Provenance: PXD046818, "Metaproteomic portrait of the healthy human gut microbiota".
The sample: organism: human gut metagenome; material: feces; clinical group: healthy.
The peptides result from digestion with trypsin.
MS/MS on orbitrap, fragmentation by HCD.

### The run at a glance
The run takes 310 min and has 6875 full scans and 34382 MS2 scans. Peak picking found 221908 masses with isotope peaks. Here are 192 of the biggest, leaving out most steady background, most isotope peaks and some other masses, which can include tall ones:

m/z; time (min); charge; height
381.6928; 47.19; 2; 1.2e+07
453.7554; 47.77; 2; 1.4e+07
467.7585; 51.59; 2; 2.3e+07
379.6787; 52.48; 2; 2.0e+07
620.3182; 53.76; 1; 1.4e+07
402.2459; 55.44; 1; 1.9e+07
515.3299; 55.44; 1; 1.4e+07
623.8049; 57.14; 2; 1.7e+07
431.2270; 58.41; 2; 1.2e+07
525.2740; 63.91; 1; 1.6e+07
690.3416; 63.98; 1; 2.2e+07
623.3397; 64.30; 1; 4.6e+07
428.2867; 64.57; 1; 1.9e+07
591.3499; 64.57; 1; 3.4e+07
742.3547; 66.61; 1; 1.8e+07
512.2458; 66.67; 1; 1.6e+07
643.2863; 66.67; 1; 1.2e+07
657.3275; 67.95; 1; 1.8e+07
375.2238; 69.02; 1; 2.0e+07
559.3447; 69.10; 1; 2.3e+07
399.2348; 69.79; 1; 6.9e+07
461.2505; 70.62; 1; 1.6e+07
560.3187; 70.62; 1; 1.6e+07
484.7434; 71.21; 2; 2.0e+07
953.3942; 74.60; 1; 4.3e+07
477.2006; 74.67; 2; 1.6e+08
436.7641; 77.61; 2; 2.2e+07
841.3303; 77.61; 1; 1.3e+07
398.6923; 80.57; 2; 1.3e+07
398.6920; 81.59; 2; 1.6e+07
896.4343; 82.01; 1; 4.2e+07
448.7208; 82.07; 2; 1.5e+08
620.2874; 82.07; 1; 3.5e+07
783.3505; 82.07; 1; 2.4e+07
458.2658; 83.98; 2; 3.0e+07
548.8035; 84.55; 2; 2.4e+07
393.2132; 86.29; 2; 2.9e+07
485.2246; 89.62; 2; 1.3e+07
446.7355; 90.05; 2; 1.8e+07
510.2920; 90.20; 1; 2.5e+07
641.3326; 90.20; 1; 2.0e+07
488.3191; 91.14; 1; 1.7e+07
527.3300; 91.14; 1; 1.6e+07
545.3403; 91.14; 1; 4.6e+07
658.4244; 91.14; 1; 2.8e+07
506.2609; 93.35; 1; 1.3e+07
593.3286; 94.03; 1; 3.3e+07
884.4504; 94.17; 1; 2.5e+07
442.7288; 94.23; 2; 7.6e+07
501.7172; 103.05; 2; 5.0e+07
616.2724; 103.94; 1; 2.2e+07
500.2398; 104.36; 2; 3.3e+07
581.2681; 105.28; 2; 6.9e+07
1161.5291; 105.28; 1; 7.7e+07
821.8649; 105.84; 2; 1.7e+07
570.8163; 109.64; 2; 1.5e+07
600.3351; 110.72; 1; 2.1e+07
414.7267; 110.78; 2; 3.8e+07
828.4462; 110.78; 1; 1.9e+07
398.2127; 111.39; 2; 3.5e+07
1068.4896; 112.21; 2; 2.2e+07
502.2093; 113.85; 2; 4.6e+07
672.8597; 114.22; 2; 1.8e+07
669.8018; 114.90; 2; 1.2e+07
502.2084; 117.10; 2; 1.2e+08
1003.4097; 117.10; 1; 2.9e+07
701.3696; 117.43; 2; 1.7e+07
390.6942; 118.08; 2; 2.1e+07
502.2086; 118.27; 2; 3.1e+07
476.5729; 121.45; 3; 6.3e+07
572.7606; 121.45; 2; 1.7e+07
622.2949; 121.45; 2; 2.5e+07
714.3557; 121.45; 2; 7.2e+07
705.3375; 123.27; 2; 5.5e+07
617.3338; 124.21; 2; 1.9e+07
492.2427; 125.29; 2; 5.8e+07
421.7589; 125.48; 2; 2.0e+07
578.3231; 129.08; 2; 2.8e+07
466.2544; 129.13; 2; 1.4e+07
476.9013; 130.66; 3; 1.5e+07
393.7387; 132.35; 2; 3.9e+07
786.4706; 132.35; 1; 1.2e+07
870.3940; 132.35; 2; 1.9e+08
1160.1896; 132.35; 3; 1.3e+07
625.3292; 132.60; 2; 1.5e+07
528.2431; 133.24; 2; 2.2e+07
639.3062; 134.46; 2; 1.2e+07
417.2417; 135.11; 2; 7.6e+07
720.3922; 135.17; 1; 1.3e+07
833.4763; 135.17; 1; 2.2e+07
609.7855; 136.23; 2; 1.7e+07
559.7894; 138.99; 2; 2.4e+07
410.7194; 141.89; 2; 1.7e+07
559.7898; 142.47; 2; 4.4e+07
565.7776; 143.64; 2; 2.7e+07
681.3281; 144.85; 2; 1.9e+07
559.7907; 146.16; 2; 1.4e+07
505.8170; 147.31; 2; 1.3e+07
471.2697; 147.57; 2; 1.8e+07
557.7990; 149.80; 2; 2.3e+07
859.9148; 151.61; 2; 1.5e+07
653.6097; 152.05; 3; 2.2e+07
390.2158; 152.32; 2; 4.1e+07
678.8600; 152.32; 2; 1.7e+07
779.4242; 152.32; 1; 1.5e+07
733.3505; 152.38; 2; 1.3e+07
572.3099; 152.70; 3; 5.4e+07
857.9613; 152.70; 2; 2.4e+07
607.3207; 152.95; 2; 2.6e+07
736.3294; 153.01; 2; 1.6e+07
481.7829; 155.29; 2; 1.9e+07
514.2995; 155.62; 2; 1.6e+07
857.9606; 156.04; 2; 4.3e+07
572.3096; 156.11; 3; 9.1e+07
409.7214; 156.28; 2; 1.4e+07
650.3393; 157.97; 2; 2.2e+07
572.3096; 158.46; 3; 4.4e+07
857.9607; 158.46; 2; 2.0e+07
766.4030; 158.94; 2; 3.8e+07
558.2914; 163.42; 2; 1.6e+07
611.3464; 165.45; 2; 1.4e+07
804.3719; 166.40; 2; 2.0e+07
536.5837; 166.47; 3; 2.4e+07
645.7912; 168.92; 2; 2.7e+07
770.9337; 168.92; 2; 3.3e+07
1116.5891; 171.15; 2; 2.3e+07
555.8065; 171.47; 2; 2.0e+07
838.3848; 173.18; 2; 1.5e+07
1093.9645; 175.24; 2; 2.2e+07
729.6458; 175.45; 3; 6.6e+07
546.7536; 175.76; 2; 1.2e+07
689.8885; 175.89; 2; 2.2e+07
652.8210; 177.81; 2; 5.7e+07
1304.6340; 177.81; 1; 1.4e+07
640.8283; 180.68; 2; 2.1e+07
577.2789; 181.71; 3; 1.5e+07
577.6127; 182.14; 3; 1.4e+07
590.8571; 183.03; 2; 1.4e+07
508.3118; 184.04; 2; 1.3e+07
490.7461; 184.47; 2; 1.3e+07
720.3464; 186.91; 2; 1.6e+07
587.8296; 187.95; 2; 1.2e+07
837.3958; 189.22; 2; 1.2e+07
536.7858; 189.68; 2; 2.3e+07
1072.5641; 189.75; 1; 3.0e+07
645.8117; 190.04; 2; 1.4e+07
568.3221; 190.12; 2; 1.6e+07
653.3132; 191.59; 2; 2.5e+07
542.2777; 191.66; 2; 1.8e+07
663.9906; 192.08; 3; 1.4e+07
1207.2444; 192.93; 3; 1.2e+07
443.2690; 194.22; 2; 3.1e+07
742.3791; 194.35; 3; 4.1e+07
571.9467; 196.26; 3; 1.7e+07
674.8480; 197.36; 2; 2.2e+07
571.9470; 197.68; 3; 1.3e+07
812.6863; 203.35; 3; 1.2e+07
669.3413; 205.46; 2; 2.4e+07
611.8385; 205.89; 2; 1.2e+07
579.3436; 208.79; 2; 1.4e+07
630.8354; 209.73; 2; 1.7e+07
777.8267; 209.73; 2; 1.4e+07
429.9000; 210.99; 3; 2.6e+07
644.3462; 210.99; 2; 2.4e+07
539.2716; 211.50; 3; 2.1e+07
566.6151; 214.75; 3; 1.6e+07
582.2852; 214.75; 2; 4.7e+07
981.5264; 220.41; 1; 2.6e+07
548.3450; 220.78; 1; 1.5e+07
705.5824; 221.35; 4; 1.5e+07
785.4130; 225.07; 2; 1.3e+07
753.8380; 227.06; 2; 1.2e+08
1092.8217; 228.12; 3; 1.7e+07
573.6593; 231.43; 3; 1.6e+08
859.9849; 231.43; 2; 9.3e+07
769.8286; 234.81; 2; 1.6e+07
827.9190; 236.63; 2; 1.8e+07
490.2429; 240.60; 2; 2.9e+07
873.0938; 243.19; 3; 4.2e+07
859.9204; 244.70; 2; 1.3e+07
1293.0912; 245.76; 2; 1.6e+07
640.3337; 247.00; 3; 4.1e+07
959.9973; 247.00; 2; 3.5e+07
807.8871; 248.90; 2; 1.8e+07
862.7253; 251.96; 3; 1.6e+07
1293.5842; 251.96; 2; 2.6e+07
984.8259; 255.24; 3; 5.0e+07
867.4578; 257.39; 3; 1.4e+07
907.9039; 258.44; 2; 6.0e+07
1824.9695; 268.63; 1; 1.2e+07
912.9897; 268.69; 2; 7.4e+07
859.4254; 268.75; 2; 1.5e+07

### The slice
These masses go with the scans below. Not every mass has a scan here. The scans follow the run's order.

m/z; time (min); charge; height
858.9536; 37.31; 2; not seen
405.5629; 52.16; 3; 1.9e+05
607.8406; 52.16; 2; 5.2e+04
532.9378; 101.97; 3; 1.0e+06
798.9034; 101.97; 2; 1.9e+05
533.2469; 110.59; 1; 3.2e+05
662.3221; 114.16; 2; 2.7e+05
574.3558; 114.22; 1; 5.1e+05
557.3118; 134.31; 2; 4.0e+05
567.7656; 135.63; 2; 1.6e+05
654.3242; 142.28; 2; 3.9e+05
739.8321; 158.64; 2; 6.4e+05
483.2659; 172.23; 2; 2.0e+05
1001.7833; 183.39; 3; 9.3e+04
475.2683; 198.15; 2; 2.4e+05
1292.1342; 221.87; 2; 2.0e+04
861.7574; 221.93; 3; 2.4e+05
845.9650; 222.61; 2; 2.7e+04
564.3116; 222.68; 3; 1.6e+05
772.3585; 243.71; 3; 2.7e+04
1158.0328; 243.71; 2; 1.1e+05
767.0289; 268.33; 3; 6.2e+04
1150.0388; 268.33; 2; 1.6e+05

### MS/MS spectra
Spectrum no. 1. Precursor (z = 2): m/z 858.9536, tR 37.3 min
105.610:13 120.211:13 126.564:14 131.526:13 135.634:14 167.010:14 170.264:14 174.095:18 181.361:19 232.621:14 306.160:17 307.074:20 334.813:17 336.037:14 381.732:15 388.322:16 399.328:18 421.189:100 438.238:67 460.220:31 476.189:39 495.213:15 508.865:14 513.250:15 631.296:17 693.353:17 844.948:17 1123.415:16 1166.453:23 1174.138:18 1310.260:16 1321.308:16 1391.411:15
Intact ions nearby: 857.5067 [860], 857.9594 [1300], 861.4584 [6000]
Leading candidate: no reliable match

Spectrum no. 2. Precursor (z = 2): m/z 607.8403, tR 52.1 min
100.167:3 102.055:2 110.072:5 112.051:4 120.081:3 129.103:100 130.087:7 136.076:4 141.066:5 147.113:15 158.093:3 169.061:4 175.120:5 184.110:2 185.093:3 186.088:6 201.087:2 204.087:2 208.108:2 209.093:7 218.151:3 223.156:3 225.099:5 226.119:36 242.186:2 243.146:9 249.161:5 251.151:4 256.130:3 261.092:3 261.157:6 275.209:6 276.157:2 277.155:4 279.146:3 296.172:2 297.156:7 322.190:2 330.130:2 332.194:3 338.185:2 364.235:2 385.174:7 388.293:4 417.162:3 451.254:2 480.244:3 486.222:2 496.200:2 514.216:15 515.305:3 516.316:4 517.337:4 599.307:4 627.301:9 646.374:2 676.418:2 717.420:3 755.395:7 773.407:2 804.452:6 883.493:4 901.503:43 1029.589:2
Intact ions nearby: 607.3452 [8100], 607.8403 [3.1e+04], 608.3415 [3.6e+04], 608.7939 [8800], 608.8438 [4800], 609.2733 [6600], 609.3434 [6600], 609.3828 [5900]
Leading candidate: ANKPSAEELKK - very strong
Fragment annotation: 102.06 is immonium E, 129.10 is y1-H2O+, 130.09 is y1-NH3+, 147.11 is y1+, 158.09 is a2+, 169.06 is b2-NH3+, 186.09 is b2+, 256.13 is int(PSA), 275.21 is y2+, 296.17 is b3-H2O+, 297.16 is b3-NH3+, 330.13 is int(AEE), 385.17 is int(PSAE), 388.29 is y3+, 417.16 is int(SAEE), 451.25 is y8++, 514.22 is int(PSAEE), 515.31 is y9++, 517.34 is y4+, 627.30 is int(PSAEEL), 646.37 is y5+, 717.42 is y6+, 804.45 is y7+, 883.49 is y8-H2O+, 901.50 is y8+, 1029.59 is y9+

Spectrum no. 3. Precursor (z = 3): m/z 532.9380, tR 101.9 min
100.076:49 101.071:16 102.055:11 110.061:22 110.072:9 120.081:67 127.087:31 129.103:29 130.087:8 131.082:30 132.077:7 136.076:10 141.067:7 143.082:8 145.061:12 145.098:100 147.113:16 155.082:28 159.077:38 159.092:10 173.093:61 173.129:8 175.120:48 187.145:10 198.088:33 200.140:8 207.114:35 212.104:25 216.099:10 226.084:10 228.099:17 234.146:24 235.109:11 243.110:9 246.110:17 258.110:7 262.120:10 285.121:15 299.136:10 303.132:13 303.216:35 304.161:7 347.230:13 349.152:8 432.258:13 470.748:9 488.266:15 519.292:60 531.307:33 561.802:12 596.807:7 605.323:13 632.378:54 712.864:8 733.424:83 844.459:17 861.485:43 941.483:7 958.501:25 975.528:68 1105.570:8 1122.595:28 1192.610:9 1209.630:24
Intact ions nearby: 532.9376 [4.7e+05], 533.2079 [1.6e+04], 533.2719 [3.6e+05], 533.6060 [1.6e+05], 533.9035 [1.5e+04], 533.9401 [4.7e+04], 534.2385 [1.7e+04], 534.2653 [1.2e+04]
Leading candidate: ATGSASFNQTLSEKR - very strong
Fragment annotation: 101.07 is immonium Q, 102.06 is immonium E, 120.08 is immonium F, 131.08 is int(TG-CO), 141.07 is int(TG-H2O), 145.06 is int(GS), 145.10 is a2+, 155.08 is b2-H2O+, 159.08 is int(TG), 173.09 is b2+, 175.12 is y1+, 198.09 is int(GSA-H2O), 207.11 is int(SF-CO), 212.10 is b3-H2O+, 216.10 is int(GSA), 228.10 is int(TGS-H2O), 235.11 is int(SF), 243.11 is int(NQ), 246.11 is int(TGS), 262.12 is int(FN), 299.14 is b4-H2O+, 303.13 is int(GSAS), 303.22 is y2+, 349.15 is int(SFN), 432.26 is y3+, 488.27 is y8++, 519.29 is y4+, 561.80 is y9++, 596.81 is y10-NH3++, 605.32 is y10++, 632.38 is y5+, 712.86 is y13++, 733.42 is y6+, 844.46 is y7-NH3+, 861.49 is y7+, 958.50 is y8-NH3+, 975.53 is y8+, 1105.57 is y9-NH3+, 1122.60 is y9+, 1192.61 is y10-NH3+, 1209.63 is y10+

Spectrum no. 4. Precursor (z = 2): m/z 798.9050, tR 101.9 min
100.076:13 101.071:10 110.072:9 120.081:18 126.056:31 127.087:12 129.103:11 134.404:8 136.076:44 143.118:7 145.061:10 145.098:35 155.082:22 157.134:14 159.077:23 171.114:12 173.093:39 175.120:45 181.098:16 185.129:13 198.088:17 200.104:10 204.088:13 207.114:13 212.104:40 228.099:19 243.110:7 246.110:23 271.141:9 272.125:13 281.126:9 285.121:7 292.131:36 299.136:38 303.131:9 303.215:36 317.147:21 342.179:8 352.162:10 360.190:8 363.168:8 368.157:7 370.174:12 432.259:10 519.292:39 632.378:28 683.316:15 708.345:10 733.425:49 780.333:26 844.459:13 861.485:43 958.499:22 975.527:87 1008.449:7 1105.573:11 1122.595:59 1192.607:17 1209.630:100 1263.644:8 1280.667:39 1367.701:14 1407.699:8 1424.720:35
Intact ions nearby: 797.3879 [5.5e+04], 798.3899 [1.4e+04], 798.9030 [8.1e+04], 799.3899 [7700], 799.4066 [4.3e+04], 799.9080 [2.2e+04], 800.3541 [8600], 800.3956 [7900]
Same neutral mass as scan 3, in a different charge state and at about the same time. Shared peaks include scan 3's y3+, y4+, y5+, y6+, y7+, y8+, y9+ and y10+.
Leading candidate: ATGSASFNQTLSEKR - very strong
Fragment annotation: 101.07 is immonium Q, 120.08 is immonium F, 145.06 is int(GS), 145.10 is a2+, 155.08 is b2-H2O+, 159.08 is int(TG), 173.09 is b2+, 175.12 is y1+, 212.10 is b3-H2O+, 228.10 is int(TGS-H2O), 243.11 is int(NQ), 246.11 is int(TGS), 299.14 is b4-H2O+, 303.13 is int(GSAS), 303.22 is y2+, 317.15 is b4+, 370.17 is b5-H2O+, 432.26 is y3+, 519.29 is y4+, 632.38 is y5+, 733.43 is y6+, 844.46 is y7-NH3+, 861.49 is y7+, 958.50 is y8-NH3+, 975.53 is y8+, 1105.57 is y9-NH3+, 1122.60 is y9+, 1192.61 is y10-NH3+, 1209.63 is y10+, 1263.64 is y11-NH3+, 1280.67 is y11+, 1367.70 is y12+, 1407.70 is y13-NH3+, 1424.72 is y13+

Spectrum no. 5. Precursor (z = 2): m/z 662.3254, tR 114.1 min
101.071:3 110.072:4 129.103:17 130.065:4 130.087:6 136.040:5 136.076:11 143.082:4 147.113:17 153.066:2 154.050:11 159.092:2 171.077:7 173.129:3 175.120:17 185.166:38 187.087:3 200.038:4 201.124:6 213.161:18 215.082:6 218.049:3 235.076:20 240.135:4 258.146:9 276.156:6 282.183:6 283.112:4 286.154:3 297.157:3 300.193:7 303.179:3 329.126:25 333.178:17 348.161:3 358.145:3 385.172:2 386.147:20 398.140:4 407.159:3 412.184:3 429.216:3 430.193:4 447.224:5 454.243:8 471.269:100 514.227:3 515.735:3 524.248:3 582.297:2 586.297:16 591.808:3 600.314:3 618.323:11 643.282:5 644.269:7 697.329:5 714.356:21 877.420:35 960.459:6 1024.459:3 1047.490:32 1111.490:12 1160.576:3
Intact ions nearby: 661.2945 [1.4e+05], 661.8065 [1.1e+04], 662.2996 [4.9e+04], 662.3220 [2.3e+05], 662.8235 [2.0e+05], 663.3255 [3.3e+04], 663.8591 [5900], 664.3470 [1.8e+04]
Leading candidate: VLSM(+15.99)YQDPAQR - very strong
Fragment annotation: 101.07 is immonium Q, 136.08 is immonium Y, 173.13 is int(LS-CO), 175.12 is y1+, 185.17 is a2+, 201.12 is int(LS), 213.16 is b2+, 235.08 is int(SM(+15.99)), 282.18 is b3-H2O+, 286.15 is y2-NH3+, 297.16 is int(PAQ), 300.19 is b3+, 303.18 is y2+, 348.16 is int(LSM(+15.99)), 398.14 is int(SM(+15.99)Y), 407.16 is int(YQD), 412.18 is int(QDPA), 429.22 is b4-H2O+, 454.24 is y4-NH3+, 471.27 is y4+, 586.30 is y5+, 697.33 is y6-NH3+, 714.36 is y6+, 877.42 is y7+, 960.46 is y8-CH4SO+, 1024.46 is y8+, 1047.49 is y9-CH4SO+, 1111.49 is y9+, 1160.58 is y10-CH4SO+

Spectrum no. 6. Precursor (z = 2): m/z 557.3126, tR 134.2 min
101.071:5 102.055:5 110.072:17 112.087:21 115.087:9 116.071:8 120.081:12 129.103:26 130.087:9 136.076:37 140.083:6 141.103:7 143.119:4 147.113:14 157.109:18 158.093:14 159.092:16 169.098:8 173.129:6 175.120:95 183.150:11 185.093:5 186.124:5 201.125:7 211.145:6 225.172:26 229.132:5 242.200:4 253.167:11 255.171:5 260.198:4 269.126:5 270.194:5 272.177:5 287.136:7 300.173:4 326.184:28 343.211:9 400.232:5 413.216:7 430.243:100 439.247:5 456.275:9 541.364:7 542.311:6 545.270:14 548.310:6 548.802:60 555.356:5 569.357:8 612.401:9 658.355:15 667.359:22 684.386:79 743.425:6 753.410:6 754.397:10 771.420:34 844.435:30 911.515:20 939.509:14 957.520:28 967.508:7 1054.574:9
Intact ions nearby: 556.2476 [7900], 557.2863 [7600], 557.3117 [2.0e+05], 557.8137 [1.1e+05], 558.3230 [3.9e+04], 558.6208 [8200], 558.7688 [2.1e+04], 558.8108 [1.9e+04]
Leading candidate: RLWIDSPAR - very strong
Fragment annotation: 112.09 is immonium R-NH3, 141.10 is int(PA-CO), 157.11 is y1-H2O+, 158.09 is y1-NH3+, 159.09 is immonium W, 169.10 is int(PA), 175.12 is y1+, 185.09 is int(SP), 229.13 is y2-NH3+, 242.20 is a2+, 253.17 is b2-NH3+, 270.19 is b2+, 272.18 is int(LW-CO), 300.17 is int(LW), 326.18 is y3-NH3+, 343.21 is y3+, 413.22 is y4-NH3+, 430.24 is y4+, 439.25 is b3-NH3+, 456.28 is b3+, 541.36 is a4+, 545.27 is y5+, 548.31 is prec-H2O++, 548.80 is prec-NH3++, 569.36 is b4+, 658.36 is y6+, 667.36 is b5-NH3+, 684.39 is b5+, 743.43 is a6+, 753.41 is b6-H2O+, 754.40 is b6-NH3+, 771.42 is b6+, 844.44 is y7+, 911.52 is a8+, 939.51 is b8+, 957.52 is y8+

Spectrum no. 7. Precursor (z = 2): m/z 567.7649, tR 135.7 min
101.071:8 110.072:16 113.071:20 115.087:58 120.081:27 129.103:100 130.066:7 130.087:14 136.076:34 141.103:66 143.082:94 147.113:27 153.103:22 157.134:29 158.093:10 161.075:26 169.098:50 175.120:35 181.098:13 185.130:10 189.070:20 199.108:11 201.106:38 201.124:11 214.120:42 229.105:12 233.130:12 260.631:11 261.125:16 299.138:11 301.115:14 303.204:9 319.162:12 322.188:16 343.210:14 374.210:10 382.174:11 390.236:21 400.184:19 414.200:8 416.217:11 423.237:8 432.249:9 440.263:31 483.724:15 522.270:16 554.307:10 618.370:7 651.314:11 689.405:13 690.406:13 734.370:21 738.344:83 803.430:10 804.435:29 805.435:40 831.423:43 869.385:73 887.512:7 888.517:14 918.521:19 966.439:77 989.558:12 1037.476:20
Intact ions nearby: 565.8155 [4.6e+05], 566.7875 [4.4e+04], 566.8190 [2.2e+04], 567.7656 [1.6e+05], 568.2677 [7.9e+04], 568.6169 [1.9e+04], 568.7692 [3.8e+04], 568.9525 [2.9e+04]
Leading candidate: PAPMSEAEFR - very strong
Fragment annotation: 120.08 is immonium F, 141.10 is a2+, 158.09 is y1-NH3+, 169.10 is b2+, 175.12 is y1+, 322.19 is y2+, 483.72 is y8++, 522.27 is y4+, 651.31 is y5+, 738.34 is y6+, 869.39 is y7+, 966.44 is y8+, 1037.48 is y9+

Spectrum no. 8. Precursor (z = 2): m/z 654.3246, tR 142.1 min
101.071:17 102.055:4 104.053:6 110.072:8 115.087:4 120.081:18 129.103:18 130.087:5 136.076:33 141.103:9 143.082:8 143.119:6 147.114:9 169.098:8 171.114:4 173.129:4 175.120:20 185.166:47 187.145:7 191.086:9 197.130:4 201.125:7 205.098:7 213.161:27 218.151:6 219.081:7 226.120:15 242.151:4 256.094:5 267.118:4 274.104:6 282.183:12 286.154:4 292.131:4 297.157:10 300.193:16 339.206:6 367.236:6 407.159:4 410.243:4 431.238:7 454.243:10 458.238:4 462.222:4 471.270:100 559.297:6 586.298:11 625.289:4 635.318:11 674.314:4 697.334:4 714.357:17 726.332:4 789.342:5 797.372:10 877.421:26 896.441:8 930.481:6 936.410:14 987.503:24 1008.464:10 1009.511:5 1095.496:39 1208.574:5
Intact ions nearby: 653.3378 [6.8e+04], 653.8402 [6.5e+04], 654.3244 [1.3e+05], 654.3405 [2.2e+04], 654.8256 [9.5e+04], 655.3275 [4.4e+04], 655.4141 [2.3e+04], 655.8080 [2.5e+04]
Compared with scan 5, this peptide measures about 16.00 Da lighter. Recurring here: scan 5's b2+, b3+, y1+, y4+, y5+, y6+ and y7+. Moved by the same mass: that scan's y8+ to 1008.46, y9+ to 1095.50.
Leading candidate: VLSMYQDPAQR - very strong
Fragment annotation: 101.07 is immonium Q, 104.05 is immonium M, 136.08 is immonium Y, 141.10 is int(PA-CO), 169.10 is int(PA), 173.13 is int(LS-CO), 175.12 is y1+, 185.17 is a2+, 191.09 is int(SM-CO), 201.13 is int(LS), 213.16 is b2+, 219.08 is int(SM), 282.18 is b3-H2O+, 286.15 is y2-NH3+, 292.13 is int(YQ), 297.16 is int(PAQ), 300.19 is b3+, 407.16 is int(YQD), 431.24 is b4+, 454.24 is y4-NH3+, 471.27 is y4+, 586.30 is y5+, 697.33 is y6-NH3+, 714.36 is y6+, 877.42 is y7+, 1008.46 is y8+, 1095.50 is y9+, 1208.57 is y10+

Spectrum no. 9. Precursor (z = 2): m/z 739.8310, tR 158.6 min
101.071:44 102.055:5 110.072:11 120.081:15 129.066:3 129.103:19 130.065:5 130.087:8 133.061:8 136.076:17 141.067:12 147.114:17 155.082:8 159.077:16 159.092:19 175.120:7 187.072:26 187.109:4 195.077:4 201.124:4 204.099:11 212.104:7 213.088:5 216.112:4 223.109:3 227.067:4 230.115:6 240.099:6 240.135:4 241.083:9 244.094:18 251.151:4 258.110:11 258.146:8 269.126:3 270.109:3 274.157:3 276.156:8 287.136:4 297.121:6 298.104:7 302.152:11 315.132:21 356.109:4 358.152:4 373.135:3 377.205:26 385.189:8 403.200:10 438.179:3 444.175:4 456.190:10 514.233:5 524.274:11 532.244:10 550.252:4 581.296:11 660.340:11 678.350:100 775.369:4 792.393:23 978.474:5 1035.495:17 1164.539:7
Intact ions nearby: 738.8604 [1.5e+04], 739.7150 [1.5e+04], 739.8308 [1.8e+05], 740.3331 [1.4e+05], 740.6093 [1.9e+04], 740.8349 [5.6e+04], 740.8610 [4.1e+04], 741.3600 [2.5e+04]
Leading candidate: ADQEGWNPGFTEK - very strong
Fragment annotation: 101.07 is immonium Q, 102.06 is immonium E, 120.08 is immonium F, 129.10 is y1-H2O+, 130.09 is y1-NH3+, 147.11 is y1+, 155.08 is int(PG), 159.08 is a2+, 159.09 is immonium W, 187.07 is b2+, 212.10 is int(NP), 230.12 is int(QE-CO), 240.10 is int(QE-H2O), 244.09 is int(DQ), 258.11 is int(QE), 258.15 is y2-H2O+, 269.13 is int(NPG), 276.16 is y2+, 287.14 is a3+, 297.12 is b3-H2O+, 298.10 is b3-NH3+, 302.15 is int(PGF), 315.13 is b3+, 358.15 is int(GWN), 373.14 is int(DQE), 377.21 is y3+, 403.20 is int(PGFT), 444.18 is b4+, 524.27 is y4+, 532.24 is int(PGFTE), 581.30 is y5+, 660.34 is y6-H2O+, 678.35 is y6+, 775.37 is y7-NH3+, 792.39 is y7+, 978.47 is y8+, 1035.50 is y9+, 1164.54 is y10+

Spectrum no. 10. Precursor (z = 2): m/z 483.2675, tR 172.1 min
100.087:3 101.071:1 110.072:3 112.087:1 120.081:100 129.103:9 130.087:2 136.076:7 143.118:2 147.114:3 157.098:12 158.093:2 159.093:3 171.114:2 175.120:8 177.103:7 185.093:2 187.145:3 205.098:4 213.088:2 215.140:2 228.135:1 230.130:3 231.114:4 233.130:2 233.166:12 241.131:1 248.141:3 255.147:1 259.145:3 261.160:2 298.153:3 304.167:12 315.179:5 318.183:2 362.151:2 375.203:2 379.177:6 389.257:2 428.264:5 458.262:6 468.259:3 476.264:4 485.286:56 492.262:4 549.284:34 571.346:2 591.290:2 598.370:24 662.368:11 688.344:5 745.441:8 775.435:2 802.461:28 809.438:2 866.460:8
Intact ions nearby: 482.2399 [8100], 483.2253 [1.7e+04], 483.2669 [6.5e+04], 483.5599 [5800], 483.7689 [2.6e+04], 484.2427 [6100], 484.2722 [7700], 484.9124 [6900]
Leading candidate: VGFIGLGM(+15.99)R - very strong
Fragment annotation: 112.09 is immonium R-NH3, 120.08 is immonium F, 129.10 is a2+, 143.12 is int(IG-CO), 157.10 is b2+, 158.09 is y1-NH3+, 171.11 is int(IG), 175.12 is y1+, 177.10 is int(GF-CO), 205.10 is int(GF), 228.14 is int(GLG), 233.17 is int(FI-CO), 261.16 is int(FI), 304.17 is b3+, 315.18 is y3-CH4SO+, 318.18 is int(GFI), 362.15 is y3-NH3+, 375.20 is int(GFIG), 379.18 is y3+, 428.26 is y4-CH4SO+, 485.29 is y5-CH4SO+, 492.26 is y4+, 549.28 is y5+, 598.37 is y6-CH4SO+, 662.37 is y6+, 745.44 is y7-CH4SO+, 802.46 is y8-CH4SO+, 809.44 is y7+, 866.46 is y8+

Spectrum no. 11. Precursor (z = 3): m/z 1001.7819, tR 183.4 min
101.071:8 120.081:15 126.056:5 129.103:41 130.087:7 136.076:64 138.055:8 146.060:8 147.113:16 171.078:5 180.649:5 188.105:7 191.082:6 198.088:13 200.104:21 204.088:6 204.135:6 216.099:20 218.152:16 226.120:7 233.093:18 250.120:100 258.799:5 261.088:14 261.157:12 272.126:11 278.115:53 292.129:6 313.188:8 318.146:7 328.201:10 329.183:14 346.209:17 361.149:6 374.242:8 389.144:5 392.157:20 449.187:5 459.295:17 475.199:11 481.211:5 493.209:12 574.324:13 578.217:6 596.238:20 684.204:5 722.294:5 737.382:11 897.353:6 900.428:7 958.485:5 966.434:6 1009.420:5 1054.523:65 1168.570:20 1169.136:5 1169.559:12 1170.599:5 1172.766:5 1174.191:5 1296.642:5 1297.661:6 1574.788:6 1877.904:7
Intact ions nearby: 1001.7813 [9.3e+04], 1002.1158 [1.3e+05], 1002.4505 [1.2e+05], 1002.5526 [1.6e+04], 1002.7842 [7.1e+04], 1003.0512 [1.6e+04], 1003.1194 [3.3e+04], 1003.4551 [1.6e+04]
Leading candidate: NYNTFGSAEAATSDDYKNPGYYDIQAK - very strong
Fragment annotation: 101.07 is immonium Q, 120.08 is immonium F, 129.10 is y1-H2O+, 130.09 is y1-NH3+, 136.08 is immonium Y, 147.11 is y1+, 188.11 is int(NT-CO), 198.09 is int(NT-H2O), 200.10 is int(QA), 216.10 is int(NT), 218.15 is y2+, 250.12 is a2+, 261.09 is b2-NH3+, 272.13 is int(AEA), 278.12 is b2+, 292.13 is int(FGS), 313.19 is int(IQA), 318.15 is int(PGY), 328.20 is y3-H2O+, 329.18 is y3-NH3+, 346.21 is y3+, 392.16 is b3+, 459.30 is y4+, 475.20 is b4-H2O+, 481.21 is int(PGYY), 493.21 is b4+, 574.32 is y5+, 596.24 is int(PGYYD), 737.38 is y6+, 966.43 is y17-NH3++, 1054.52 is y9+, 1168.57 is y10+, 1296.64 is y11+

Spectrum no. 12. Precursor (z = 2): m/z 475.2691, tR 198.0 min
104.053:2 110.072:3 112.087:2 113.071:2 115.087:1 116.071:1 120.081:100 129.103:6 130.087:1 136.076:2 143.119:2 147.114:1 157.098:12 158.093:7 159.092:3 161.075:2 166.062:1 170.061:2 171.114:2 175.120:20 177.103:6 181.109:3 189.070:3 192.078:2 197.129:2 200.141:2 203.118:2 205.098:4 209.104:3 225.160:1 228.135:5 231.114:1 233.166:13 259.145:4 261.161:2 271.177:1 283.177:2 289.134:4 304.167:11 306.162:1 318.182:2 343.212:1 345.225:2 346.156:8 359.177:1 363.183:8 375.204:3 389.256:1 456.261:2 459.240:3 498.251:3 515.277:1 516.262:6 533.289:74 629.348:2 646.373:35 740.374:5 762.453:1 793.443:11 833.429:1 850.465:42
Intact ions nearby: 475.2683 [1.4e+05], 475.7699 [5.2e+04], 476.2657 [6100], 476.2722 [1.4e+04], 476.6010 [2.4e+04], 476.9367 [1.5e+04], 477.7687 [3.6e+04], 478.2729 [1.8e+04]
Relative to scan 10, this peptide measures about 16.00 Da lighter. The peaks in common include that scan's b2+, b3+ and y1+. Moved by the same mass: scan 10's y3+ to 363.18, y5+ to 533.29, y6+ to 646.37, y7+ to 793.44, y8+ to 850.47.
Leading candidate: VGFIGLGMR - very strong
Fragment annotation: 104.05 is immonium M, 112.09 is immonium R-NH3, 120.08 is immonium F, 129.10 is a2+, 143.12 is int(IG-CO), 157.10 is b2+, 158.09 is y1-NH3+, 161.08 is int(GM-CO), 171.11 is int(IG), 175.12 is y1+, 177.10 is int(GF-CO), 189.07 is int(GM), 205.10 is int(GF), 228.14 is int(GLG), 233.17 is int(FI-CO), 261.16 is int(FI), 289.13 is y2-NH3+, 304.17 is b3+, 306.16 is y2+, 318.18 is int(GFI), 346.16 is y3-NH3+, 359.18 is int(GLGM), 363.18 is y3+, 375.20 is int(GFIG), 456.26 is b5-H2O+, 459.24 is y4-NH3+, 516.26 is y5-NH3+, 533.29 is y5+, 629.35 is y6-NH3+, 646.37 is y6+, 793.44 is y7+, 850.47 is y8+

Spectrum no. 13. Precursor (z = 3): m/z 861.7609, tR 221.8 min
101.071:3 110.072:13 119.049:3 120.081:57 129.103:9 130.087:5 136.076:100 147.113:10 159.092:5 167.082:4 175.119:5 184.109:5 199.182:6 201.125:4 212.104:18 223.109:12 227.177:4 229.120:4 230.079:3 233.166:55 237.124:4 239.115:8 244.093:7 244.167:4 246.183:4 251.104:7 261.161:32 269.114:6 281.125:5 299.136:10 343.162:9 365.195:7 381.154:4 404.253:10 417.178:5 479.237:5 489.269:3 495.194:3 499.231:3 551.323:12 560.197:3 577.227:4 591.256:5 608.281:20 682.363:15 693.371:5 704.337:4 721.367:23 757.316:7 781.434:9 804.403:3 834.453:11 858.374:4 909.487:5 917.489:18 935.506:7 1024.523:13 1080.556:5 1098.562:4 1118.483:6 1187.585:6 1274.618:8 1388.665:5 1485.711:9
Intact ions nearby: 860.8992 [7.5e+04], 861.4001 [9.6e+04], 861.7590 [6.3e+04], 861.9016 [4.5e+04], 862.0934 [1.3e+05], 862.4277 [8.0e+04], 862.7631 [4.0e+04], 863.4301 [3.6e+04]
Leading candidate: LNHNELLTYPNSYDQVMFGTVK - very strong
Fragment annotation: 101.07 is immonium Q, 110.07 is immonium H, 120.08 is immonium F, 129.10 is y1-H2O+, 130.09 is y1-NH3+, 136.08 is immonium Y, 147.11 is y1+, 184.11 is int(PN-CO), 199.18 is int(LL-CO), 201.13 is int(TV), 212.10 is int(PN), 223.11 is int(SY-CO), 227.18 is int(LL), 244.09 is int(NE), 246.18 is y2+, 251.10 is int(SY), 281.13 is int(PNS-H2O), 299.14 is int(PNS), 343.16 is int(DQV), 365.20 is b3+, 381.15 is int(HNE), 404.25 is y4+, 479.24 is b4+, 495.19 is int(NHNE), 551.32 is y5+, 577.23 is int(PNSYD), 591.26 is b5-NH3+, 608.28 is b5+, 682.36 is y6+, 693.37 is a6+, 704.34 is b6-NH3+, 721.37 is b6+, 781.43 is y7+, 834.45 is b7+, 909.49 is y8+, 917.49 is b8-H2O+, 935.51 is b8+, 1024.52 is y9+, 1080.56 is b9-H2O+, 1098.56 is b9+, 1187.59 is y10+, 1274.62 is y11+, 1388.67 is y12+, 1485.71 is y13+

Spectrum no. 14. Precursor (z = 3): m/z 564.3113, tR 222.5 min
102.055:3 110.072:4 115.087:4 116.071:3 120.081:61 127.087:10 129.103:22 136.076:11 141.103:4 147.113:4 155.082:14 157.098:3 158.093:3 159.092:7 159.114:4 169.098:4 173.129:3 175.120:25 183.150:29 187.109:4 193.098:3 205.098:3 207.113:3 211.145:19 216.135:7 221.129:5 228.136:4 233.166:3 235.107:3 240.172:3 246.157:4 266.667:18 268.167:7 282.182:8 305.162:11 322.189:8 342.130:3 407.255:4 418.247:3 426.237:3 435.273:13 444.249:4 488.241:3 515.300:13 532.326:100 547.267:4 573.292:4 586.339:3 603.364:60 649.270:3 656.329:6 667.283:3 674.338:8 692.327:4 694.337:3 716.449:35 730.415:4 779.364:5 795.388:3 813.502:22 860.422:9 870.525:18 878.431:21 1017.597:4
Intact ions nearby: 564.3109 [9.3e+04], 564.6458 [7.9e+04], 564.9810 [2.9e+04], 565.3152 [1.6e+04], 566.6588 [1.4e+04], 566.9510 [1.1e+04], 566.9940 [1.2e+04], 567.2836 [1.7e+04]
Leading candidate: VSKEETFGPLAPLFR - very strong
Fragment annotation: 102.06 is immonium E, 120.08 is immonium F, 127.09 is int(GP-CO), 155.08 is int(GP), 158.09 is y1-NH3+, 159.11 is a2+, 169.10 is b2-H2O+, 175.12 is y1+, 183.15 is int(PL-CO), 187.11 is b2+, 205.10 is int(FG), 211.15 is int(PL), 216.14 is int(SK), 266.67 is y4++, 268.17 is int(GPL), 282.18 is int(PLA), 305.16 is y2-NH3+, 322.19 is y2+, 407.26 is y7++, 418.25 is y3-NH3+, 426.24 is b4-H2O+, 435.27 is y3+, 444.25 is b4+, 488.24 is b9++, 515.30 is y4-NH3+, 532.33 is y4+, 573.29 is b5+, 586.34 is y5-NH3+, 603.36 is y5+, 656.33 is b6-H2O+, 674.34 is b6+, 716.45 is y6+, 813.50 is y7+, 860.42 is b8-H2O+, 870.53 is y8+, 878.43 is b8+, 1017.60 is y9+

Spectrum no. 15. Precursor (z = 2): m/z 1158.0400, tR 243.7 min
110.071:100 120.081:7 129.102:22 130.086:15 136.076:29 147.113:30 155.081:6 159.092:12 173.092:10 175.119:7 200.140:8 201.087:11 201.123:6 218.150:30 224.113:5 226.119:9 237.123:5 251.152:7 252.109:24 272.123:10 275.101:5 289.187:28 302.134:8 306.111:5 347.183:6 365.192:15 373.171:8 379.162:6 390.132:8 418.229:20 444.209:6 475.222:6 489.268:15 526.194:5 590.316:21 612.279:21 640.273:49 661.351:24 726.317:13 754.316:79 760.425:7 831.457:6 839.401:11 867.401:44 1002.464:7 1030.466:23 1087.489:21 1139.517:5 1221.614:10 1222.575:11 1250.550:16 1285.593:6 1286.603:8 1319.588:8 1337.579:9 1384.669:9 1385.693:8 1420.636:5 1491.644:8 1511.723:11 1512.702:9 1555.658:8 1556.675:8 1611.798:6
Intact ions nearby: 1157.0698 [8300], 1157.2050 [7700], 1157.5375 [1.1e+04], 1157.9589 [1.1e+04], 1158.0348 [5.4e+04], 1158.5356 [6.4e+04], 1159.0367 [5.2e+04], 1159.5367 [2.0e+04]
Leading candidate: (-17.03)-QYDIHNLYGYSM(+15.99)AVATAEAAK - very strong
Fragment annotation: 110.07 is immonium H, 129.10 is y1-H2O+, 130.09 is y1-NH3+, 136.08 is immonium Y, 147.11 is y1+, 155.08 is int(AT-H2O), 173.09 is int(AT), 200.14 is y2-H2O+, 201.09 is int(AE), 201.12 is y2-NH3+, 218.15 is y2+, 224.11 is int(HN-CO), 251.15 is int(IH), 252.11 is int(HN), 272.12 is int(AEA), 275.10 is b2+, 289.19 is y3+, 302.13 is int(TAE), 306.11 is int(SM(+15.99)A), 365.19 is int(IHN), 373.17 is int(ATAE), 390.13 is b3+, 418.23 is y4+, 489.27 is y5+, 590.32 is y6+, 612.28 is a5+, 640.27 is b5+, 661.35 is y7+, 726.32 is a6+, 754.32 is b6+, 760.43 is y8+, 831.46 is y9+, 839.40 is a7+, 867.40 is b7+, 1002.46 is a8+, 1030.47 is b8+, 1087.49 is b9+, 1221.61 is y13-CH4SO+, 1250.55 is b10+, 1337.58 is b11+, 1384.67 is y14-CH4SO+, 1555.66 is b13+, 1556.68 is b13+ iso1, 1611.80 is y16-CH4SO+

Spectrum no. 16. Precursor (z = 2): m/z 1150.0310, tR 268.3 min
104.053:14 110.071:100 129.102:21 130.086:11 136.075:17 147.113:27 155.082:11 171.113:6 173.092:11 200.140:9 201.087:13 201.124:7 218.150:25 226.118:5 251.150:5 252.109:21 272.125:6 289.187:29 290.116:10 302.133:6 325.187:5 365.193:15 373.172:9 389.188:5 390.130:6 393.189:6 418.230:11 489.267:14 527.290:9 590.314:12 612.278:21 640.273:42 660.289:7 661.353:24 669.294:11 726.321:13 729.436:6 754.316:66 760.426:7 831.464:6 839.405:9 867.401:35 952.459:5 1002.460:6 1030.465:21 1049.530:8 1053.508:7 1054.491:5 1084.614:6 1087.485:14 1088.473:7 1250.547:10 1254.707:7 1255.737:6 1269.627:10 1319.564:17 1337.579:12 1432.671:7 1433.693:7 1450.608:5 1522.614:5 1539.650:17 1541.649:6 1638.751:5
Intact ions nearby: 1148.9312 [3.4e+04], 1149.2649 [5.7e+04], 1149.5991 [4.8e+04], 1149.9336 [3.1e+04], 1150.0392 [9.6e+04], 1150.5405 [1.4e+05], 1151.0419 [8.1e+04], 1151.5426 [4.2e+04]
Compared with scan 15, the neutral mass is about 16.02 Da lighter. Shared peaks include that scan's y2+, y3+, y4+, y5+, y6+, y7+, y8+ and y9+. Shifted by that mass: scan 15's b13+ to 1539.65.
Leading candidate: (-17.03)-QYDIHNLYGYSMAVATAEAAK - strong
Fragment annotation: 104.05 is immonium M, 110.07 is immonium H, 129.10 is y1-H2O+, 130.09 is y1-NH3+, 136.08 is immonium Y, 147.11 is y1+, 155.08 is int(AT-H2O), 171.11 is int(AV), 173.09 is int(AT), 200.14 is y2-H2O+, 201.09 is int(AE), 201.12 is y2-NH3+, 218.15 is y2+, 251.15 is int(IH), 252.11 is int(HN), 272.13 is int(AEA), 289.19 is y3+, 290.12 is int(SMA), 302.13 is int(TAE), 365.19 is int(IHN), 373.17 is int(ATAE), 389.19 is int(SMAV), 390.13 is b3+, 418.23 is y4+, 489.27 is y5+, 590.31 is y6+, 612.28 is a5+, 640.27 is b5+, 660.29 is b11-H2O++, 661.35 is y7+, 669.29 is b11++, 726.32 is a6+, 754.32 is b6+, 760.43 is y8+, 831.46 is y9+, 839.41 is a7+, 867.40 is b7+, 1030.47 is b8+, 1049.53 is y11+, 1087.49 is b9+, 1250.55 is b10+, 1269.63 is y13+, 1319.56 is b11-H2O+, 1337.58 is b11+, 1432.67 is y14+, 1450.61 is b12-H2O+, 1539.65 is b13+

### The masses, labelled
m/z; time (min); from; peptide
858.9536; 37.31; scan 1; unknown
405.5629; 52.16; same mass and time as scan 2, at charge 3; ANKPSAEELKK
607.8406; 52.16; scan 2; ANKPSAEELKK
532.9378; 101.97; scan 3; ATGSASFNQTLSEKR
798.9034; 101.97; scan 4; ATGSASFNQTLSEKR
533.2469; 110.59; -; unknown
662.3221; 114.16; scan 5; VLSM(+15.99)YQDPAQR
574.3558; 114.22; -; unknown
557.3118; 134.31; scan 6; RLWIDSPAR
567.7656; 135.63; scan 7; PAPMSEAEFR
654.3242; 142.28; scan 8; VLSMYQDPAQR
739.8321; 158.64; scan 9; ADQEGWNPGFTEK
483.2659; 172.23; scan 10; VGFIGLGM(+15.99)R
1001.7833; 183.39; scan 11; NYNTFGSAEAATSDDYKNPGYYDIQAK
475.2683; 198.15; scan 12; VGFIGLGMR
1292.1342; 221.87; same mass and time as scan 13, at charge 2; LNHNELLTYPNSYDQVMFGTVK
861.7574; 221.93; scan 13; LNHNELLTYPNSYDQVMFGTVK
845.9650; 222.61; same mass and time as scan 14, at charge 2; VSKEETFGPLAPLFR
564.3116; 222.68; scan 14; VSKEETFGPLAPLFR
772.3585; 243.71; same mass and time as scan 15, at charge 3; (-17.03)-QYDIHNLYGYSM(+15.99)AVATAEAAK
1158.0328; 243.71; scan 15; (-17.03)-QYDIHNLYGYSM(+15.99)AVATAEAAK
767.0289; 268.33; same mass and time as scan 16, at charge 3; (-17.03)-QYDIHNLYGYSMAVATAEAAK
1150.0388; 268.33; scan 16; (-17.03)-QYDIHNLYGYSMAVATAEAAK